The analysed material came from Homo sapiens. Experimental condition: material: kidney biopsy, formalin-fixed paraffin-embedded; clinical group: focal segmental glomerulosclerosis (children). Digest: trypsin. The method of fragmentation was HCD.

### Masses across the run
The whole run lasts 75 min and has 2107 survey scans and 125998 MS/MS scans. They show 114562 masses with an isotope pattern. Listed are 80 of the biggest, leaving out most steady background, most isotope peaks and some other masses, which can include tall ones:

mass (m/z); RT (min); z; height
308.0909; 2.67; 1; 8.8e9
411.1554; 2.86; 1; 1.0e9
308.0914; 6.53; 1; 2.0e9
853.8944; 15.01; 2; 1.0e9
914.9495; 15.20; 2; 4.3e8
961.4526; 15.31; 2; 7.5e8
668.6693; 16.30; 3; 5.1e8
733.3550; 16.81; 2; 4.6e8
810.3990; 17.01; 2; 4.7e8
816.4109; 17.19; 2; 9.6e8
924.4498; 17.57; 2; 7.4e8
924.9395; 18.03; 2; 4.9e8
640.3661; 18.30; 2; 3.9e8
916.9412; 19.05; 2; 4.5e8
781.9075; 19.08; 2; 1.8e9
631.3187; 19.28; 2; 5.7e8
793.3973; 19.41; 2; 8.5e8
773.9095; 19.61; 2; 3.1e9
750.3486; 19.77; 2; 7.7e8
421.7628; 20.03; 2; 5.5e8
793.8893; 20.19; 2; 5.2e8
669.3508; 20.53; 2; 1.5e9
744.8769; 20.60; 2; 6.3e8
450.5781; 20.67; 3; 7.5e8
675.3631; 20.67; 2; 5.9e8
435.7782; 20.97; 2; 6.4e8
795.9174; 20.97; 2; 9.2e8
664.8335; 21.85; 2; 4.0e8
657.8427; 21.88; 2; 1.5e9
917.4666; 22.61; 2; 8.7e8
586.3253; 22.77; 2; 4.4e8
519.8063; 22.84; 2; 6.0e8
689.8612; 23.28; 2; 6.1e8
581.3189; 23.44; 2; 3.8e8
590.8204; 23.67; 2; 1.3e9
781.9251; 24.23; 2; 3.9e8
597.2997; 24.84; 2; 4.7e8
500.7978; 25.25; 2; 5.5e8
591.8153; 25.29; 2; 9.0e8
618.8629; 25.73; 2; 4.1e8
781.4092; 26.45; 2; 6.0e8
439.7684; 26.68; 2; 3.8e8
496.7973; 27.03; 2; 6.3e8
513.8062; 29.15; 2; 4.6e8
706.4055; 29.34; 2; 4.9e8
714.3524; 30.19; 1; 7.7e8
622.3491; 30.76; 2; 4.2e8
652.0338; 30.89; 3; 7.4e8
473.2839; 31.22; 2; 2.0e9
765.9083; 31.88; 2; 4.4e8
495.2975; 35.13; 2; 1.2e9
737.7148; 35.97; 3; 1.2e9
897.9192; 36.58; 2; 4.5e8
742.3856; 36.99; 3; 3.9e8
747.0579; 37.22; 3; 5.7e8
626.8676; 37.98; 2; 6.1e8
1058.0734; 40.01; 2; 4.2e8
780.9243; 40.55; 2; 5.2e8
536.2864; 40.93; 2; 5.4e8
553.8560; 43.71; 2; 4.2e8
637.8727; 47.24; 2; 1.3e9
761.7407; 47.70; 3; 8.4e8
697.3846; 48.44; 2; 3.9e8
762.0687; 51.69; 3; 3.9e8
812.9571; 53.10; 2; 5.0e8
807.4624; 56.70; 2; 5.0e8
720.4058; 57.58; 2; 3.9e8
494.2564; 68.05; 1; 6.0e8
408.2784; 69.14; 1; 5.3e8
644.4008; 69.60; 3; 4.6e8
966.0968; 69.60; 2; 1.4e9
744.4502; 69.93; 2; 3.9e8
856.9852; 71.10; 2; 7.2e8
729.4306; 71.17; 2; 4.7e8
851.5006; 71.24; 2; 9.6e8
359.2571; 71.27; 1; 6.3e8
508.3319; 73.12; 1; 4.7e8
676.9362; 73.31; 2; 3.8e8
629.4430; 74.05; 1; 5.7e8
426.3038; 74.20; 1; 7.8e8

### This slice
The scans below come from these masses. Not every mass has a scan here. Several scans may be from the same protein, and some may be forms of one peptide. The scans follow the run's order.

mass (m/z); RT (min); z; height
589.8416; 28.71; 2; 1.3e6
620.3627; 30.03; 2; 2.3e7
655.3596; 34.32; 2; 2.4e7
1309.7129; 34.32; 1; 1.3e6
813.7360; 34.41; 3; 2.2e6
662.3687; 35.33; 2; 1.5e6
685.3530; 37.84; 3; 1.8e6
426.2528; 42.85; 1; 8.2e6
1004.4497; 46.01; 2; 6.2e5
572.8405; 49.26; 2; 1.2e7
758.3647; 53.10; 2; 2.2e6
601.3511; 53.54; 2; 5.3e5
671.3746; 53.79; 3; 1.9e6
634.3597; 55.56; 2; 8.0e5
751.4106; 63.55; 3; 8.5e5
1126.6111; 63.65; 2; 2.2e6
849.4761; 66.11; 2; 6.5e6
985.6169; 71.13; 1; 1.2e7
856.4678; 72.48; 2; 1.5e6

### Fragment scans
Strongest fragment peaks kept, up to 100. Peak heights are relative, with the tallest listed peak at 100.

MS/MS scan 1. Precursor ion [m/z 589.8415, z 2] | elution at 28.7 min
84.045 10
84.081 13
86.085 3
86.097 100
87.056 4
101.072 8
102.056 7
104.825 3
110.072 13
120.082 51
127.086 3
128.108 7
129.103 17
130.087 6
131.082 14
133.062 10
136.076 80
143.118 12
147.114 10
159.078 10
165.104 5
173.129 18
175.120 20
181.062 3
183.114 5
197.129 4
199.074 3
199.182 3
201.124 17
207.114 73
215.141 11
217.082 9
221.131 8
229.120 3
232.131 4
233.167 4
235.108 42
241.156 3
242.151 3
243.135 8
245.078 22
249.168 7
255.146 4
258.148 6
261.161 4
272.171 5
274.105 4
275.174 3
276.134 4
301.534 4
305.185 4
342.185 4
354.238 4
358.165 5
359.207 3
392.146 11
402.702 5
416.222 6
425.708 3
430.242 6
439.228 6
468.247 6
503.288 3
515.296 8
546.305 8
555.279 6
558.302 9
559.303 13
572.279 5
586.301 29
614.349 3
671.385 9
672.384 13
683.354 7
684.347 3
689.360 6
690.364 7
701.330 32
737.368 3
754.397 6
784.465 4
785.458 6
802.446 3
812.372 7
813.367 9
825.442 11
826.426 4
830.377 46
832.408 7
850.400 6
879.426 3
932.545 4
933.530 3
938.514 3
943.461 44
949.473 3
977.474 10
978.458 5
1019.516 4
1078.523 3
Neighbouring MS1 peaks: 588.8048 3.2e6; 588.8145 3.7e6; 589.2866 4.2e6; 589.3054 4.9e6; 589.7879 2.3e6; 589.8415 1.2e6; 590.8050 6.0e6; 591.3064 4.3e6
Interpretation: (fo)-VLIAAHGNSLR
Match confidence: 0.30
Source protein: Phosphoglycerate mutase 1 (PGAM1, P18669) (or a close relative), if the peptide is right
Peak assignments: imm(L/I) (86.097) | imm(N) (87.056) | imm(H) (110.072) | y1 (175.120) | b2 (241.156) | y6^2+ (342.185) | b3 (354.238) | y5 (546.305) | b7-18 (672.384) | y6 (683.354) | y7-17 (737.368) | y7 (754.397) | y8 (825.442) | y9 (938.514)

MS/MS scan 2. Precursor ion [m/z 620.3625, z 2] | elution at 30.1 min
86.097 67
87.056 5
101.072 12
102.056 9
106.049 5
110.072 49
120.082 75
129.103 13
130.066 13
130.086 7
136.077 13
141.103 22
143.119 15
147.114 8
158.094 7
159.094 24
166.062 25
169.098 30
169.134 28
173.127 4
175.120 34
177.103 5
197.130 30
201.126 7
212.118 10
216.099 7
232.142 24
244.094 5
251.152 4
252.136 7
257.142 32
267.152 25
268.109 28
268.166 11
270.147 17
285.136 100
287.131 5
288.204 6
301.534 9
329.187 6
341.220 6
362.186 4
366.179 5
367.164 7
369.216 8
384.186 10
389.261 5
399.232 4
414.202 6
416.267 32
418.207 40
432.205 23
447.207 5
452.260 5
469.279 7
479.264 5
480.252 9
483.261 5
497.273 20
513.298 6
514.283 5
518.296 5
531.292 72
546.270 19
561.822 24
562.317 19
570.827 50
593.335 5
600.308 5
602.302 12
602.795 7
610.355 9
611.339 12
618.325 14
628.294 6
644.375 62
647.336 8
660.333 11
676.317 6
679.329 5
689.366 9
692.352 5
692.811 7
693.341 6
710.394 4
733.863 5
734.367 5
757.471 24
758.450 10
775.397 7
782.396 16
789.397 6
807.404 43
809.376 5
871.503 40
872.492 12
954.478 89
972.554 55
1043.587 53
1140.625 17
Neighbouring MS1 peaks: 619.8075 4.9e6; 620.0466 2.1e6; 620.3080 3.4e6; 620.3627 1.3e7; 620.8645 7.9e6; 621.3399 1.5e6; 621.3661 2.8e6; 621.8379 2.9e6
Interpretation: VPATNLILGEGR
Match confidence: 0.99
Source protein: Acyl-CoA dehydrogenase family member 11 (ACAD11, Q709F0)
Peak assignments: imm(L/I) (86.097) | imm(N) (87.056) | imm(E) (102.056) | y1-17 (158.094) | a2 (169.134) | y1 (175.120) | b2 (197.130) | y2 (232.142) | internal GEG (244.094) | internal PAT-18 (252.136) | b3 (268.166) | internal PAT (270.147) | internal TNL (329.187) | a4 (341.220) | b4 (369.216) | y4 (418.207) | b5 (483.261) | internal PATNL (497.273) | y10-18^2+ (513.298) | y5 (531.292) | y11-18^2+ (561.822) | y11-17^2+ (562.317) | y11^2+ (570.827) | internal PATNLI (610.355) | y6 (644.375) | y8 (871.503) | y9 (972.554) | y10 (1043.587)
Probable second peptide in the scan: FHFFEDQLR, 2+, precursor 619.81. Ions: b2 (285.136) | y2 (288.204) | y3 (416.267) | b3 (432.205) | y5 (660.333) | y6 (807.404) | y7 (954.478)

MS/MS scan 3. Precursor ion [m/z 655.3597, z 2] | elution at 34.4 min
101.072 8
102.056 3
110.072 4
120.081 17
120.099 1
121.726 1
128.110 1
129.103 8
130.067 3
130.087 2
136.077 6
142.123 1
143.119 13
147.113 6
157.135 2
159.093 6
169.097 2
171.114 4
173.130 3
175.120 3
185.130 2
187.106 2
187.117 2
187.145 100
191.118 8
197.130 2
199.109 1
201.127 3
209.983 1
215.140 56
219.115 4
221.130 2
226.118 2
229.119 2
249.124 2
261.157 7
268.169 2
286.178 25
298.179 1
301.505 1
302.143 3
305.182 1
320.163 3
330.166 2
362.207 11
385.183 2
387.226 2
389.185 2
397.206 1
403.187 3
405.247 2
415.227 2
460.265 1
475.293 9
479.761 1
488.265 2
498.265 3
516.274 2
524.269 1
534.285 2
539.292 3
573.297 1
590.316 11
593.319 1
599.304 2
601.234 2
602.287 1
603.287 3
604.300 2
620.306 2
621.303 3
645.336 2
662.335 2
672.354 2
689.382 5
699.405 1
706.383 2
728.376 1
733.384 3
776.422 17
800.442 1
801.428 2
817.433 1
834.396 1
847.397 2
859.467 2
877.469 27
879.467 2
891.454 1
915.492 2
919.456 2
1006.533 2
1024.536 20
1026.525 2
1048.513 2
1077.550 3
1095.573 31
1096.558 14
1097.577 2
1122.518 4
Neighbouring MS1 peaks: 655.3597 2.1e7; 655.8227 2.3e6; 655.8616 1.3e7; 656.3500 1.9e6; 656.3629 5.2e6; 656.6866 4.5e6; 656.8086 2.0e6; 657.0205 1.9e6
Interpretation: TLAFTSVDLTNK
Match confidence: 0.99
Source protein: Acyl-coenzyme A thioesterase 13 (ACOT13, Q9NPJ3)
Peak assignments: imm(F) (120.081) | y1-18 (129.103) | y1-17 (130.087) | y1 (147.113) | internal LA-28 (157.135) | internal LA (185.130) | a2 (187.145) | internal AF-28 (191.118) | b2-18 (197.130) | b2 (215.140) | internal AF (219.115) | internal FT-28 (221.130) | internal DL (229.119) | internal FT (249.124) | y2 (261.157) | b3-18 (268.169) | b3 (286.178) | internal AFT (320.163) | internal DLT (330.166) | y3 (362.207) | internal TSVD (403.187) | y4 (475.293) | y10-18^2+ (539.292) | y5-17 (573.297) | y5 (590.316) | y6-17 (672.354) | y6 (689.382) | y7 (776.422) | y8-18 (859.467) | y8 (877.469) | y9-18 (1006.533) | y9 (1024.536) | y10-18 (1077.550) | y10 (1095.573)

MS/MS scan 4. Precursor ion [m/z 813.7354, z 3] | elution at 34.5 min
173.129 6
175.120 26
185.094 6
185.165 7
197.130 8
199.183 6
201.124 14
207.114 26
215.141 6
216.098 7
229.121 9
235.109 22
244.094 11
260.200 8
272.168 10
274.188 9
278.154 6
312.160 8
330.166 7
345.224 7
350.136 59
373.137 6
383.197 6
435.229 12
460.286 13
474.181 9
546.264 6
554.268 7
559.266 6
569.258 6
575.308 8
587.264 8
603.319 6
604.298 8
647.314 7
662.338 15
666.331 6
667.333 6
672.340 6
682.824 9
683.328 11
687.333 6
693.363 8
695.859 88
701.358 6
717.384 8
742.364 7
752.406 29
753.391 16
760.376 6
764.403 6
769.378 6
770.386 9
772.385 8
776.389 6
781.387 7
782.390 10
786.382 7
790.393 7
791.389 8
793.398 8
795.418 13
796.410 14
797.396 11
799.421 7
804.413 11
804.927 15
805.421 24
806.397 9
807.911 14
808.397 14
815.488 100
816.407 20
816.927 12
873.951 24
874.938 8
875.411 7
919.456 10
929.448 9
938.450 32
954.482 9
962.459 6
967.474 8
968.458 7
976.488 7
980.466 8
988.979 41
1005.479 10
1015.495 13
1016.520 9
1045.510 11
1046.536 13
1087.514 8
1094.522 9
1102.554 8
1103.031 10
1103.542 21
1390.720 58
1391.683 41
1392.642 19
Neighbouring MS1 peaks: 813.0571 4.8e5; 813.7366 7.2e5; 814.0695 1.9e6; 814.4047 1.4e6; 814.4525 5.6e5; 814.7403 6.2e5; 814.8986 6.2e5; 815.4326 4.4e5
Interpretation: YADLTEDQLPSC(cam)ESLK(me)DTIAR
Match confidence: 0.60
Runners-up: YADLTEDQLPSC(cam)E(me)SLKDTIAR, 0.20
The fragments leave the site open.
Source protein: Phosphoglycerate mutase 1 (PGAM1, P18669)
Peak assignments, taking the likeliest candidate: y1 (175.120) | a2 (207.114) | b2 (235.109) | internal DLT (330.166) | b3 (350.136) | internal EDQ (373.137) | y4 (460.286) | b5-18 (546.264) | y5 (575.308) | y12-17^2+ (687.333) | y12^2+ (695.859) | y13^2+ (752.406) | y14-17^2+ (807.911) | y15^2+ (873.951) | y16-18^2+ (929.448) | y16^2+ (938.450) | y17-17^2+ (980.466) | y17^2+ (988.979) | y18^2+ (1045.510) | y19-17^2+ (1094.522) | y19^2+ (1103.031) | y19^2+ M+1 (1103.542) | y12 (1390.720)

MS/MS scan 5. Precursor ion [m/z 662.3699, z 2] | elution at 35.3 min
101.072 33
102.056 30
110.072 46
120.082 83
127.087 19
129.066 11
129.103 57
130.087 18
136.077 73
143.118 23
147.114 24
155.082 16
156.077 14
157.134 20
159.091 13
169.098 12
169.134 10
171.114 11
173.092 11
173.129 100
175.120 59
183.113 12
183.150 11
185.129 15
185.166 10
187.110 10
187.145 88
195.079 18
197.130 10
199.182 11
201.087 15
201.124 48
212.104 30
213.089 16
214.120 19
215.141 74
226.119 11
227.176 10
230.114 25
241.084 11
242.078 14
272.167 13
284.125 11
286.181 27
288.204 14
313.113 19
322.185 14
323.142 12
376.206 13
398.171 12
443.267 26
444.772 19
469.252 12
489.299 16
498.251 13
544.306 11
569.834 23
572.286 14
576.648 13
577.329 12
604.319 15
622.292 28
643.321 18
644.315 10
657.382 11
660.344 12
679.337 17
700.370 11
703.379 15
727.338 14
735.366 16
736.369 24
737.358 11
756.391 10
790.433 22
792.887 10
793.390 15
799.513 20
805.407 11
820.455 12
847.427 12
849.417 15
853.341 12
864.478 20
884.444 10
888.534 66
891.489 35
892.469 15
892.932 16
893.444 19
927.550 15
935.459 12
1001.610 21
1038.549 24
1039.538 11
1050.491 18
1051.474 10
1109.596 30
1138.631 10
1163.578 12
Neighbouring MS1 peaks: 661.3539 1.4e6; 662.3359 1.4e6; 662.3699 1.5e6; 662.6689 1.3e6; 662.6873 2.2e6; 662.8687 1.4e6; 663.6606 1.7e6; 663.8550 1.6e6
Interpretation: unassigned

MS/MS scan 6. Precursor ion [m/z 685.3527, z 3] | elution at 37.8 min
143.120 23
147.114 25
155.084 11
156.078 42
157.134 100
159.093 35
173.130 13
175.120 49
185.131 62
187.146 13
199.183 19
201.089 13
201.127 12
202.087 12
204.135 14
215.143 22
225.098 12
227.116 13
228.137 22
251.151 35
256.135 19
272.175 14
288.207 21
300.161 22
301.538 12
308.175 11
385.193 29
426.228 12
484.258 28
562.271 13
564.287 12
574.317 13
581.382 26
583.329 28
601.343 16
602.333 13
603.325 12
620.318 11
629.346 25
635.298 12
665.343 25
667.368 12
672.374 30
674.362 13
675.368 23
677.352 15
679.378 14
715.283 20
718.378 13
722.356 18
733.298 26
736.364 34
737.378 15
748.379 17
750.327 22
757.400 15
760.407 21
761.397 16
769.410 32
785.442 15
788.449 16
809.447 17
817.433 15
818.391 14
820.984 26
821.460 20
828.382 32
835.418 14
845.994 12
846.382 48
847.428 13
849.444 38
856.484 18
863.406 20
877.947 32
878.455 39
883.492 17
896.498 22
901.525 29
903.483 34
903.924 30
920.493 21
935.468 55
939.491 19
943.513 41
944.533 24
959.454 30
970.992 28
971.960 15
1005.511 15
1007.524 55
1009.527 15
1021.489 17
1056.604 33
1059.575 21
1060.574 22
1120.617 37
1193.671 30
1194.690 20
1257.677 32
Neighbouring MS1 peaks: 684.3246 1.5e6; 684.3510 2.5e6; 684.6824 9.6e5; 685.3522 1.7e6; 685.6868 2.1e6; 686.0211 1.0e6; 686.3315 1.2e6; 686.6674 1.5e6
Interpretation: LADGPDEVHLSAIATM(ox)ELR
Match confidence: 0.99
Source protein: Acyl-CoA dehydrogenase family member 11 (ACAD11, Q709F0)
Peak assignments: a2 (157.134) | y1 (175.120) | b2 (185.131) | y2 (288.207) | b3 (300.161) | y4 (564.287) | y11-18^2+ (620.318) | y11^2+ (629.346) | y5 (665.343) | y6-64 (672.374) | y6-18 (718.378) | y6 (736.364) | y7 (849.444) | y16^2+ (877.947) | y16^2+ M+1 (878.455) | y8-17 (903.483) | y8 (920.493) | y17^2+ (935.468) | y18^2+ (970.992) | y9 (1007.524) | y10 (1120.617) | y11-64 (1193.671) | y11 (1257.677)

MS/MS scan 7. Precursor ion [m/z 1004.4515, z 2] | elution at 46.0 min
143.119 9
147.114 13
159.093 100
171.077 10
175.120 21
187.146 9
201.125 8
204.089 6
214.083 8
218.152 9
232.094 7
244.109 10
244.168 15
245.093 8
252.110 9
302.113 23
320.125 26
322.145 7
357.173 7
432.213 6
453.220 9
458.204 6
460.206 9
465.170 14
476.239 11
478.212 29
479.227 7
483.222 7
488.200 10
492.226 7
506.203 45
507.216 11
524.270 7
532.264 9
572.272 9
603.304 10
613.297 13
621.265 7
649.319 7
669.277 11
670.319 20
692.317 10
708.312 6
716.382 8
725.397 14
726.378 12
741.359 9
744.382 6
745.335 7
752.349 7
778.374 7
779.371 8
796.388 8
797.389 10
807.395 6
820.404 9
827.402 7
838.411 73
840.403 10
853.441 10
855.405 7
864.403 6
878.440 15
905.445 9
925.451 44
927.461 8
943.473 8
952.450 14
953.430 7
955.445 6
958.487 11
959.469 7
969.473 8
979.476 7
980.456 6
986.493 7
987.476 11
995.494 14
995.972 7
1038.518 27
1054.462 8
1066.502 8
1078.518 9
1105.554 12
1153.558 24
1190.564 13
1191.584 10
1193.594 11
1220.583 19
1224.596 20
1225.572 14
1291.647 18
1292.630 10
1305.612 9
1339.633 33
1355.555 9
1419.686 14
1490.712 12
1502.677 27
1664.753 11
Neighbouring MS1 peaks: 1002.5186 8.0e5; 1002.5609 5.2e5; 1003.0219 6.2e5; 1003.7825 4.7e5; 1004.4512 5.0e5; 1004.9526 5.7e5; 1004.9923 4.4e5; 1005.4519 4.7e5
Interpretation: (fo)-FSGWYDADLSPAGHEEAK
Match confidence: 0.90
Source protein: Phosphoglycerate mutase 1 (PGAM1, P18669)
Peak assignments: y1 (147.114) | imm(W) (159.093) | y2-17 (201.125) | y2 (218.152) | internal GW (244.109) | b2-18 (245.093) | b3-18 (302.113) | b3 (320.125) | y4 (476.239) | a4 (478.212) | b4-18 (488.200) | internal PAGHE (492.226) | b4 (506.203) | y5 (613.297) | internal PAGHEE (621.265) | b5 (669.277) | y6 (670.319) | y7 (741.359) | y8-18 (820.404) | y8 (838.411) | y16-18^2+ (864.403) | y9 (925.451) | y10 (1038.518) | y11 (1153.558) | y12 (1224.596) | y13 (1339.633) | y14 (1502.677)

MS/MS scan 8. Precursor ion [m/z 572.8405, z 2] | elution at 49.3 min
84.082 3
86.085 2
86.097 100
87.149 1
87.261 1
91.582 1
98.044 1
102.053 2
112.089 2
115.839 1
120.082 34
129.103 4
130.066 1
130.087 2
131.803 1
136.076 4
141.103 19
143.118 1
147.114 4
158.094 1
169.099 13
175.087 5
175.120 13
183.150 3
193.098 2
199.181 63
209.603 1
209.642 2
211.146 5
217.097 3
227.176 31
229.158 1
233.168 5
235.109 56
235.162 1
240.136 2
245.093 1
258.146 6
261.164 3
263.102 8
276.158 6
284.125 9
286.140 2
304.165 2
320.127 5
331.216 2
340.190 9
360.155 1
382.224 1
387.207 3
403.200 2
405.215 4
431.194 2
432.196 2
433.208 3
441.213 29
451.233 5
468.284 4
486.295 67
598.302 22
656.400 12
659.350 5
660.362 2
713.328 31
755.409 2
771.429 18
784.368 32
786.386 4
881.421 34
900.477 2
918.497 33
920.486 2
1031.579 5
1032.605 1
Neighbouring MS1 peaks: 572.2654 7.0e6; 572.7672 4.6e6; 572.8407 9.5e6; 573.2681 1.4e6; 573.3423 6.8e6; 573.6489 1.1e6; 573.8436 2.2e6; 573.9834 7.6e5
Interpretation: ILFDGIPLEK
Match confidence: 0.99
Source protein: Methylmalonyl-CoA mutase, mitochondrial (MMUT, P22033)
Peak assignments: imm(K-17) (84.082) | imm(L/I) (86.097) | imm(F) (120.082) | y1-18 (129.103) | y1-17 (130.087) | y1 (147.114) | internal IP-28 (183.150) | a2 (199.181) | internal IP (211.146) | b2 (227.176) | internal FD-28 (235.109) | y2-18 (258.146) | internal FD (263.102) | y2 (276.158) | internal DGI (286.140) | internal FDG (320.127) | internal PLE (340.190) | internal LFDG (433.208) | y4-18 (468.284) | y4 (486.295) | y6 (656.400) | y7 (771.429) | y8 (918.497) | y9 (1031.579)

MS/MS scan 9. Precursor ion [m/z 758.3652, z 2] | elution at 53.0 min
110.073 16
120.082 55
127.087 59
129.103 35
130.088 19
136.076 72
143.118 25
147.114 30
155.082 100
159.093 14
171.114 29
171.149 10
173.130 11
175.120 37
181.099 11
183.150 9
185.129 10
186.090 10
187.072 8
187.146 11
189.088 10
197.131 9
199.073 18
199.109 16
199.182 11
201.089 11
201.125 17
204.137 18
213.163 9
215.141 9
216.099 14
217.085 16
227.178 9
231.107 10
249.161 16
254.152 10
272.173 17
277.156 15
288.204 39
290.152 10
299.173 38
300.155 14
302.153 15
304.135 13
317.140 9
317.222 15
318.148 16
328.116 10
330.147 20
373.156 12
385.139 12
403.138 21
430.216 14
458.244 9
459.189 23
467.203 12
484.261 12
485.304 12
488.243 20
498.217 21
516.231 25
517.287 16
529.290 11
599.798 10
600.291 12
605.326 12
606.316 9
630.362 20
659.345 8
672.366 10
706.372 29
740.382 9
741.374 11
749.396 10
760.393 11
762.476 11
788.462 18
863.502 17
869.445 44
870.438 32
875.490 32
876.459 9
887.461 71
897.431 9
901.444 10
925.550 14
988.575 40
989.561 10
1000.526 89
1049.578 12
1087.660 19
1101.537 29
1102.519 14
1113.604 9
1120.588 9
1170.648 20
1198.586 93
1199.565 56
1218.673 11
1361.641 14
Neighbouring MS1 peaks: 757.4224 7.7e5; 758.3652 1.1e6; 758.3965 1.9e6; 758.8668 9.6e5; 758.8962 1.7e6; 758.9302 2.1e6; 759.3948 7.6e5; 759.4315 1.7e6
Interpretation: GPYPTMYTFRPW
Match confidence: 0.99
Source protein: Methylmalonyl-CoA mutase, mitochondrial (MMUT, P22033)
Peak assignments: imm(F) (120.082) | a2 (127.087) | imm(Y) (136.076) | b2 (155.082) | imm(W) (159.093) | a3 (290.152) | y2 (302.153) | b3 (318.148) | y3 (458.244) | y9^2+ (599.798) | y4 (605.326) | y5 (706.372) | y6 (869.445) | y8 (1101.537) | y9 (1198.586) | y10 (1361.641)

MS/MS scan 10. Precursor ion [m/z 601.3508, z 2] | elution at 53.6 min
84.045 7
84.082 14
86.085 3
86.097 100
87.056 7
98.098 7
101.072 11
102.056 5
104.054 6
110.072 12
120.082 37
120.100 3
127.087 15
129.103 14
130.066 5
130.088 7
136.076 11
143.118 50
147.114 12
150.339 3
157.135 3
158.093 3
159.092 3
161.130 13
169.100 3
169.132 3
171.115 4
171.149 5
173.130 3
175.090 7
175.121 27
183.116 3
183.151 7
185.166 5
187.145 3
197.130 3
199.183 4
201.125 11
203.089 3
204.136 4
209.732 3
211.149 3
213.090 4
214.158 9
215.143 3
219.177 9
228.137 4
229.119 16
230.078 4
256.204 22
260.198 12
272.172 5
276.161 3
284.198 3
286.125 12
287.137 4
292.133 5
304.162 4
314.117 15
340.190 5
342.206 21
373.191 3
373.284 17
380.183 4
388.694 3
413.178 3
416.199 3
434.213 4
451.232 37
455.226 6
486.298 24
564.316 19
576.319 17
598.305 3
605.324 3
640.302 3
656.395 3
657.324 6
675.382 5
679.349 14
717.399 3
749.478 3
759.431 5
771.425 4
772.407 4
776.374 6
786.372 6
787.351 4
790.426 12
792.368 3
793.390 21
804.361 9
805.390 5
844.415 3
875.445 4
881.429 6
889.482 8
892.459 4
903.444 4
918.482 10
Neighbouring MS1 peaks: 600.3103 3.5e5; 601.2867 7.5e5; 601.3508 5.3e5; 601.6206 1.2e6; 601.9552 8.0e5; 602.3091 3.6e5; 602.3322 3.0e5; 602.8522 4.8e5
Against scan 8, the neutral mass is about 57.02 Da heavier. The peaks in common include scan 8's y1, y2, y4, y6, y7 and y8. Moved by the same mass: scan 8's b2 to 284.198.
Interpretation: (cam)-ILFDGIPLEK
Match confidence: 0.70
Source protein: Methylmalonyl-CoA mutase, mitochondrial (MMUT, P22033), if the peptide is right
Peak assignments: imm(E-18) (84.045) | imm(K-17) (84.082) | imm(L/I) (86.097) | imm(E) (102.056) | imm(F) (120.082) | y1-18 (129.103) | y1-17 (130.088) | a1 (143.118) | y1 (147.114) | b1 (171.115) | a2 (256.204) | y2 (276.161) | b2 (284.198) | internal PLE (340.190) | y8-17^2+ (451.232) | y4 (486.298) | y6 (656.395) | y7 (771.425) | y8 (918.482)

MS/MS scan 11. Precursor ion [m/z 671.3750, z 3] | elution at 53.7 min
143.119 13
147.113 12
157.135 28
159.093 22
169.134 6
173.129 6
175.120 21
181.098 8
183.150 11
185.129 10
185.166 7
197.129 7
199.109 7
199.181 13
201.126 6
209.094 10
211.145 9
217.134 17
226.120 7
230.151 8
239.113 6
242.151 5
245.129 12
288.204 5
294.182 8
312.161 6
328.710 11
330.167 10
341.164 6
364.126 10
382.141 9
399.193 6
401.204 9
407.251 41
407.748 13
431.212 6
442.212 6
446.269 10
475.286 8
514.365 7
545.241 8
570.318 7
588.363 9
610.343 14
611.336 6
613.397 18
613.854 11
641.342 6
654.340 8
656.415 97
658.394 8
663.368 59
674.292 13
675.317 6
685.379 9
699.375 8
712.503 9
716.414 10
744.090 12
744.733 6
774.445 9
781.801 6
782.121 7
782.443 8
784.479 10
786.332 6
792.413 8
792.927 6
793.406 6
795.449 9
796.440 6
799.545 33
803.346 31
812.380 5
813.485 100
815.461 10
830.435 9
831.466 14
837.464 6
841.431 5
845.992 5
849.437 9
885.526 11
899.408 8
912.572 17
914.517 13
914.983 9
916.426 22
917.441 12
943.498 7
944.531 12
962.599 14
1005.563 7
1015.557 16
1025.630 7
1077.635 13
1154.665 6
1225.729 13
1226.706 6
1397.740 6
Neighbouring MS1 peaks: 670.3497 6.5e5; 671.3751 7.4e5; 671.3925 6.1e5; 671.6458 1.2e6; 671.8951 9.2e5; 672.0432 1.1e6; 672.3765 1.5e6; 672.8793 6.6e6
Interpretation: ALPFWNEEIVPQIK(me)EGK
Match confidence: 0.55
Runners-up: ALPFWNEEIVPQIKE(me)GK, 0.25; ALPFWNEEIVPQIKEGK(me), 0.10
The fragments leave the site open.
Source protein: Phosphoglycerate mutase 1 (PGAM1, P18669) (or a close relative)
Peak assignments, taking the likeliest candidate: y1 (147.113) | a2 (157.135) | imm(W) (159.093) | b2 (185.129) | y7^2+ (407.251) | y4 (475.286) | y5 (588.363) | internal PFWNE (674.292) | y12^2+ (699.375) | y6 (716.414) | y13^2+ (792.413) | y7-17 (796.440) | y7 (813.485) | b14-18^2+ (831.466) | y9 (1025.630) | y10 (1154.665) | y12 (1397.740)

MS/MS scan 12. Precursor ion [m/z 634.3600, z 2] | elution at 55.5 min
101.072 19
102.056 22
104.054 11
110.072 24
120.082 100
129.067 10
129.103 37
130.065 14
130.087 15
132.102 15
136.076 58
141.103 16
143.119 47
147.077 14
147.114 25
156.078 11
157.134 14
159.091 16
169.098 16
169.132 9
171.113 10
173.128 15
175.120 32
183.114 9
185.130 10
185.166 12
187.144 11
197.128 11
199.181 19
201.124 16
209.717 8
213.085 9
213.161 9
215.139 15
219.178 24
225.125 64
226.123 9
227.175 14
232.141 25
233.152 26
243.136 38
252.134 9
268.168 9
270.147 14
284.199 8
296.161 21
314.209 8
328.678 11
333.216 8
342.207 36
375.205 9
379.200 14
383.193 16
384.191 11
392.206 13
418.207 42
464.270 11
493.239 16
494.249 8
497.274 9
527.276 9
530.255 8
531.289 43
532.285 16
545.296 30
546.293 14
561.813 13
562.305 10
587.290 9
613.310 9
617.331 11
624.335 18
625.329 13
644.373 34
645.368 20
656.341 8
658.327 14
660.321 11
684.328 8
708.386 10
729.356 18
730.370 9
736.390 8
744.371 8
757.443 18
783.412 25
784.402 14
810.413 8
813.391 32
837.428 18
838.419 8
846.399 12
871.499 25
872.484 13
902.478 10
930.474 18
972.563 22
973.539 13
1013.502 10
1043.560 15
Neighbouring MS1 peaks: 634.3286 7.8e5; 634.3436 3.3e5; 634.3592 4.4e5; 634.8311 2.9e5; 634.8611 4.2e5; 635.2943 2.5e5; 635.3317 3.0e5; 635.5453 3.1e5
Against scan 2, the neutral mass is about 28.00 Da heavier. The peaks in common include that scan's y1, y2, y4, y5, y6 and y8. Shifted by that mass: scan 2's b2 to 225.125, b3 to 296.161.
Interpretation: (fo)-VPATNLILGEGR
Match confidence: 0.85
Source protein: Acyl-CoA dehydrogenase family member 11 (ACAD11, Q709F0)
Peak assignments: imm(E) (102.056) | y1 (175.120) | a2 (197.128) | b2 (225.125) | y2 (232.141) | internal PAT-18 (252.134) | a3 (268.168) | internal PAT (270.147) | internal ILG (284.199) | b3 (296.161) | b4-18 (379.200) | internal PATN (384.191) | y4 (418.207) | b5-18 (493.239) | internal PATNL (497.274) | y5 (531.289) | y11-18^2+ (561.813) | y11-17^2+ (562.305) | b6 (624.335) | y6 (644.373) | y8 (871.499)

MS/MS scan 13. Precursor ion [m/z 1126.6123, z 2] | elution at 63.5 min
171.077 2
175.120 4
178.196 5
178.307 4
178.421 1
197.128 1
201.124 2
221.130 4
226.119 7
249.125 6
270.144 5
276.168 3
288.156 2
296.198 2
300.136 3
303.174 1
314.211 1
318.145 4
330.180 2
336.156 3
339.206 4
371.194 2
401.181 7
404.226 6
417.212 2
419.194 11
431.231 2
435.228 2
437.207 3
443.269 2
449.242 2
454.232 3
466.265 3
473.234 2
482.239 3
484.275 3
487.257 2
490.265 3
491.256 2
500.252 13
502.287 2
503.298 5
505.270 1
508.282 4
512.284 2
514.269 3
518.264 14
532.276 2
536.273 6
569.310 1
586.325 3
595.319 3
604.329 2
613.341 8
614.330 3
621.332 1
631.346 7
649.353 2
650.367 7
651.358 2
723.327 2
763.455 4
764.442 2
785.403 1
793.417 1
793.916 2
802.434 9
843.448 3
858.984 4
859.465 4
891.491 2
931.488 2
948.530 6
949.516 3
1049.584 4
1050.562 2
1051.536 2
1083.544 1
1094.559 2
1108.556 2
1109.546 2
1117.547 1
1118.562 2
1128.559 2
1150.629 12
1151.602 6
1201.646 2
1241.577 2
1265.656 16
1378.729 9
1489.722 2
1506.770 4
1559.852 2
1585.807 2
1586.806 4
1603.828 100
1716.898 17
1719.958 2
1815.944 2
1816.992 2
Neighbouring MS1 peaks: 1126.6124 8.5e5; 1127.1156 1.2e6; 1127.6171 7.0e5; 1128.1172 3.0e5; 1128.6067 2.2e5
Interpretation: TFSTVLPQIDTTGQLFVQTR
Match confidence: 0.99
Source protein: Acyl-CoA dehydrogenase family member 11 (ACAD11, Q709F0)
Peak assignments: y1 (175.120) | internal TV (201.124) | a2 (221.130) | internal PQ (226.119) | b2 (249.125) | internal STV-18 (270.144) | y2 (276.168) | internal STV (288.156) | internal TVL-18 (296.198) | internal TVL (314.211) | b3-18 (318.145) | b3 (336.156) | internal LPQ (339.206) | y3 (404.226) | b4-18 (419.194) | internal FSTV (435.228) | b4 (437.207) | internal PQID (454.232) | y4 (503.298) | a5 (508.282) | b5-18 (518.264) | b5 (536.273) | b6-18 (631.346) | b6 (649.353) | y5 (650.367) | y6 (763.455) | y14-18^2+ (793.417) | y14-17^2+ (793.916) | y14^2+ (802.434) | y15^2+ (858.984) | y7 (891.491) | y8-17 (931.488) | y8 (948.530) | y9 (1049.584) | y10 (1150.629) | y11 (1265.656) | y12 (1378.729) | y13 (1506.770) | b15-17 (1585.807) | y14-17 (1586.806) | y14 (1603.828) | y15 (1716.898)

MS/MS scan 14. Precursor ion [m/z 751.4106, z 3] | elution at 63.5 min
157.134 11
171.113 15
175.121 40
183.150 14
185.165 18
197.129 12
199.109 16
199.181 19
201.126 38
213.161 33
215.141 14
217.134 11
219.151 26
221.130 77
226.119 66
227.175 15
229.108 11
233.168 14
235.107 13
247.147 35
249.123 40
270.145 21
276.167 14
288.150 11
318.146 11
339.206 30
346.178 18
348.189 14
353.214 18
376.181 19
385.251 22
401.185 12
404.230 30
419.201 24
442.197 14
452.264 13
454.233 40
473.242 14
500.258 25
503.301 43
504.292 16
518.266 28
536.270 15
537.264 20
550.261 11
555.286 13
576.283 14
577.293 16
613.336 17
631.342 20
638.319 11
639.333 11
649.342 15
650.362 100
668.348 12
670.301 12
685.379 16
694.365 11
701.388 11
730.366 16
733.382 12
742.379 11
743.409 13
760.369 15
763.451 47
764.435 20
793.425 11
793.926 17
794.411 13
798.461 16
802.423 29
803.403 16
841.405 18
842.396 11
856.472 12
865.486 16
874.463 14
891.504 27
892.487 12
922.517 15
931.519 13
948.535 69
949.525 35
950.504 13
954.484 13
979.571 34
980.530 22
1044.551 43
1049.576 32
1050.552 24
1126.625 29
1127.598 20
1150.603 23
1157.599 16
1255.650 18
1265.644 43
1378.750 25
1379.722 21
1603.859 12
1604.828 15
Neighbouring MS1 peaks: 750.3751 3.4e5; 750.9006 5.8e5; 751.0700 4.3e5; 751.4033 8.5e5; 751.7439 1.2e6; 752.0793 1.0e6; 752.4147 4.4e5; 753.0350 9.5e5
Same neutral mass as scan 13, in a different charge state and at about the same time. Shared peaks include scan 13's y6, y7, y8, y9, y11, y12, y14 and y14^2+.
Interpretation: TFSTVLPQIDTTGQLFVQTR
Match confidence: 0.99
Source protein: Acyl-CoA dehydrogenase family member 11 (ACAD11, Q709F0)
Peak assignments: y1 (175.121) | a2 (221.130) | b2 (249.123) | y2 (276.167) | b3-18 (318.146) | internal LPQ (339.206) | y3 (404.230) | b4-18 (419.201) | internal PQID (454.233) | y4 (503.301) | b5-18 (518.266) | b5 (536.270) | b6-18 (631.342) | y5 (650.362) | y6 (763.451) | y14-18^2+ (793.425) | y14-17^2+ (793.926) | y14^2+ (802.423) | b8-18 (856.472) | b8 (874.463) | y7 (891.504) | y8 (948.535) | y17-17^2+ (950.504) | y9 (1049.576) | y10 (1150.603) | y11 (1265.644) | y12 (1378.750) | y14 (1603.859)

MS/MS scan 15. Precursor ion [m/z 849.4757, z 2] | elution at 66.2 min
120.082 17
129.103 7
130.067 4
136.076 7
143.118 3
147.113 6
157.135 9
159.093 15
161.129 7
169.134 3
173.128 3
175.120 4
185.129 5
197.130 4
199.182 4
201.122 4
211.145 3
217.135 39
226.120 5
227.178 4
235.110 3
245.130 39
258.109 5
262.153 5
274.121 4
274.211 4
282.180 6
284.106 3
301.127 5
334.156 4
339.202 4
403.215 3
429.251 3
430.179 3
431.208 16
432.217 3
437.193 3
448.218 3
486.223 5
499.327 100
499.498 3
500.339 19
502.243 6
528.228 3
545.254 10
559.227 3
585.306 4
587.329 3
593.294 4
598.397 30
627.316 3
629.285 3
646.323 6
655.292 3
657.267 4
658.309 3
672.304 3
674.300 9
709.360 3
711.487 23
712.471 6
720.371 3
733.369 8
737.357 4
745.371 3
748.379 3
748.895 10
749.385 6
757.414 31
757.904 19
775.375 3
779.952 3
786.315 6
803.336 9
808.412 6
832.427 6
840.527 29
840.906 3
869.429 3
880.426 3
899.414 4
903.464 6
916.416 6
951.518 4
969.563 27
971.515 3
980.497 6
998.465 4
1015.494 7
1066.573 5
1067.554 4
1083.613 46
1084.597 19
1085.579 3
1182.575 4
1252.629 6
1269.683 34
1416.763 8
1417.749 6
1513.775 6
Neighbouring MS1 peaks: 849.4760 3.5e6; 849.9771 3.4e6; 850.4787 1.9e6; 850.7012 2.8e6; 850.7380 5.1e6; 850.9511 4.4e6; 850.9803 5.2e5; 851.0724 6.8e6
Interpretation: no reliable match

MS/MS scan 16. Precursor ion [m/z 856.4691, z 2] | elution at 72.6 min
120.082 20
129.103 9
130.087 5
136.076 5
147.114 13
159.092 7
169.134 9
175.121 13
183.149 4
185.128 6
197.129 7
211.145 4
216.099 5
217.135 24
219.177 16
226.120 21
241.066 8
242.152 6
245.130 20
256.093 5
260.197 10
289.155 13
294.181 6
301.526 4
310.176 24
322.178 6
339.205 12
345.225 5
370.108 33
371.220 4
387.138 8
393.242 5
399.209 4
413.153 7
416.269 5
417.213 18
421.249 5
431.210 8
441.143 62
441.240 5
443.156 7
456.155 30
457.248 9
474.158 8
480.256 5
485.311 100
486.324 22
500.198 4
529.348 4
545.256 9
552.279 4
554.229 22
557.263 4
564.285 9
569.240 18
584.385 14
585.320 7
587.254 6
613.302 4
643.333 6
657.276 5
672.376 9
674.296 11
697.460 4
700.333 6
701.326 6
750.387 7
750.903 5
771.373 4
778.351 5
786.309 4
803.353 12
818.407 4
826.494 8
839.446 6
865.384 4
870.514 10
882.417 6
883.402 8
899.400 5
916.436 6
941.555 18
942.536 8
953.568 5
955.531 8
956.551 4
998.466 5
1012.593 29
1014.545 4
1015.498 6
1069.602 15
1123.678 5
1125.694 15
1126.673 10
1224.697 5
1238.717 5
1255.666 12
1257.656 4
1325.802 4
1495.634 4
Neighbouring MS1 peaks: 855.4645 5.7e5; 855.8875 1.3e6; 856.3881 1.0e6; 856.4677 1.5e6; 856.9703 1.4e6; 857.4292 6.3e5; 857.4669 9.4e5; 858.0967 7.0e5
Interpretation: (fo)-ALPFWNEEIVPQIK
Match confidence: 0.85
Source protein: Phosphoglycerate mutase 1 (PGAM1, P18669) (or a close relative)
Peak assignments: imm(F) (120.082) | y1-18 (129.103) | y1-17 (130.087) | y1 (147.114) | imm(W) (159.092) | a2 (185.128) | y2 (260.197) | b3 (310.176) | internal PQI (339.205) | internal PFW (431.210) | b4 (457.248) | y4 (485.311) | y5 (584.385) | b5 (643.333) | internal PFWNE (674.296) | y6 (697.460) | y12^2+ (750.387) | y7 (826.494) | y8 (955.531) | y9 (1069.602) | y10 (1255.666)

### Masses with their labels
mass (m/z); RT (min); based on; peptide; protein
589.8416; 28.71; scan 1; (fo)-VLIAAHGNSLR (only a guess); PGAM1 (or a close relative), if the peptide is right
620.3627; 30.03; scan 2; VPATNLILGEGR; ACAD11
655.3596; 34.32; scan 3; TLAFTSVDLTNK; ACOT13
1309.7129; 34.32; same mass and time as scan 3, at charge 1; TLAFTSVDLTNK; ACOT13
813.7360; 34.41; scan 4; YADLTEDQLPSC(cam)ESLK(me)DTIAR (site uncertain); PGAM1
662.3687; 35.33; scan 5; not assigned; -
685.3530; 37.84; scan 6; LADGPDEVHLSAIATM(ox)ELR; ACAD11
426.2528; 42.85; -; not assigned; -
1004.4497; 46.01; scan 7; (fo)-FSGWYDADLSPAGHEEAK; PGAM1
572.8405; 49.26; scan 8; ILFDGIPLEK; MMUT
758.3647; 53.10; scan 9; GPYPTMYTFRPW; MMUT
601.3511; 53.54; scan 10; (cam)-ILFDGIPLEK (uncertain); MMUT, if the peptide is right
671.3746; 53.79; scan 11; ALPFWNEEIVPQIK(me)EGK (site uncertain); PGAM1 (or a close relative)
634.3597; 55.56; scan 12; (fo)-VPATNLILGEGR; ACAD11
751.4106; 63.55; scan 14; TFSTVLPQIDTTGQLFVQTR; ACAD11
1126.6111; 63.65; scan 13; TFSTVLPQIDTTGQLFVQTR; ACAD11
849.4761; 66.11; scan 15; not assigned; -
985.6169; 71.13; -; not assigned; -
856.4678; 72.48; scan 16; (fo)-ALPFWNEEIVPQIK; PGAM1 (or a close relative)

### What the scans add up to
- Scans 2, 6, 12, 13 and 14: 3 peptides of Acyl-CoA dehydrogenase family member 11 (ACAD11, Q709F0). These scans cover residues 358-377, 608-619 and 752-770 of its 780 residues.
- Scans 4, 7, 11 and 16: 4 peptides of Phosphoglycerate mutase 1 (PGAM1, P18669). These scans cover residues 22-39 and 142-179 of its 254 residues. 2 of the peptides could also come from a close relative. Scan 1 may belong here too.
- Scans 8 and 9: 2 peptides of Methylmalonyl-CoA mutase, mitochondrial (MMUT, P22033). These scans cover residues 94-105 and 172-181 of its 750 residues. Scan 10 may belong here too.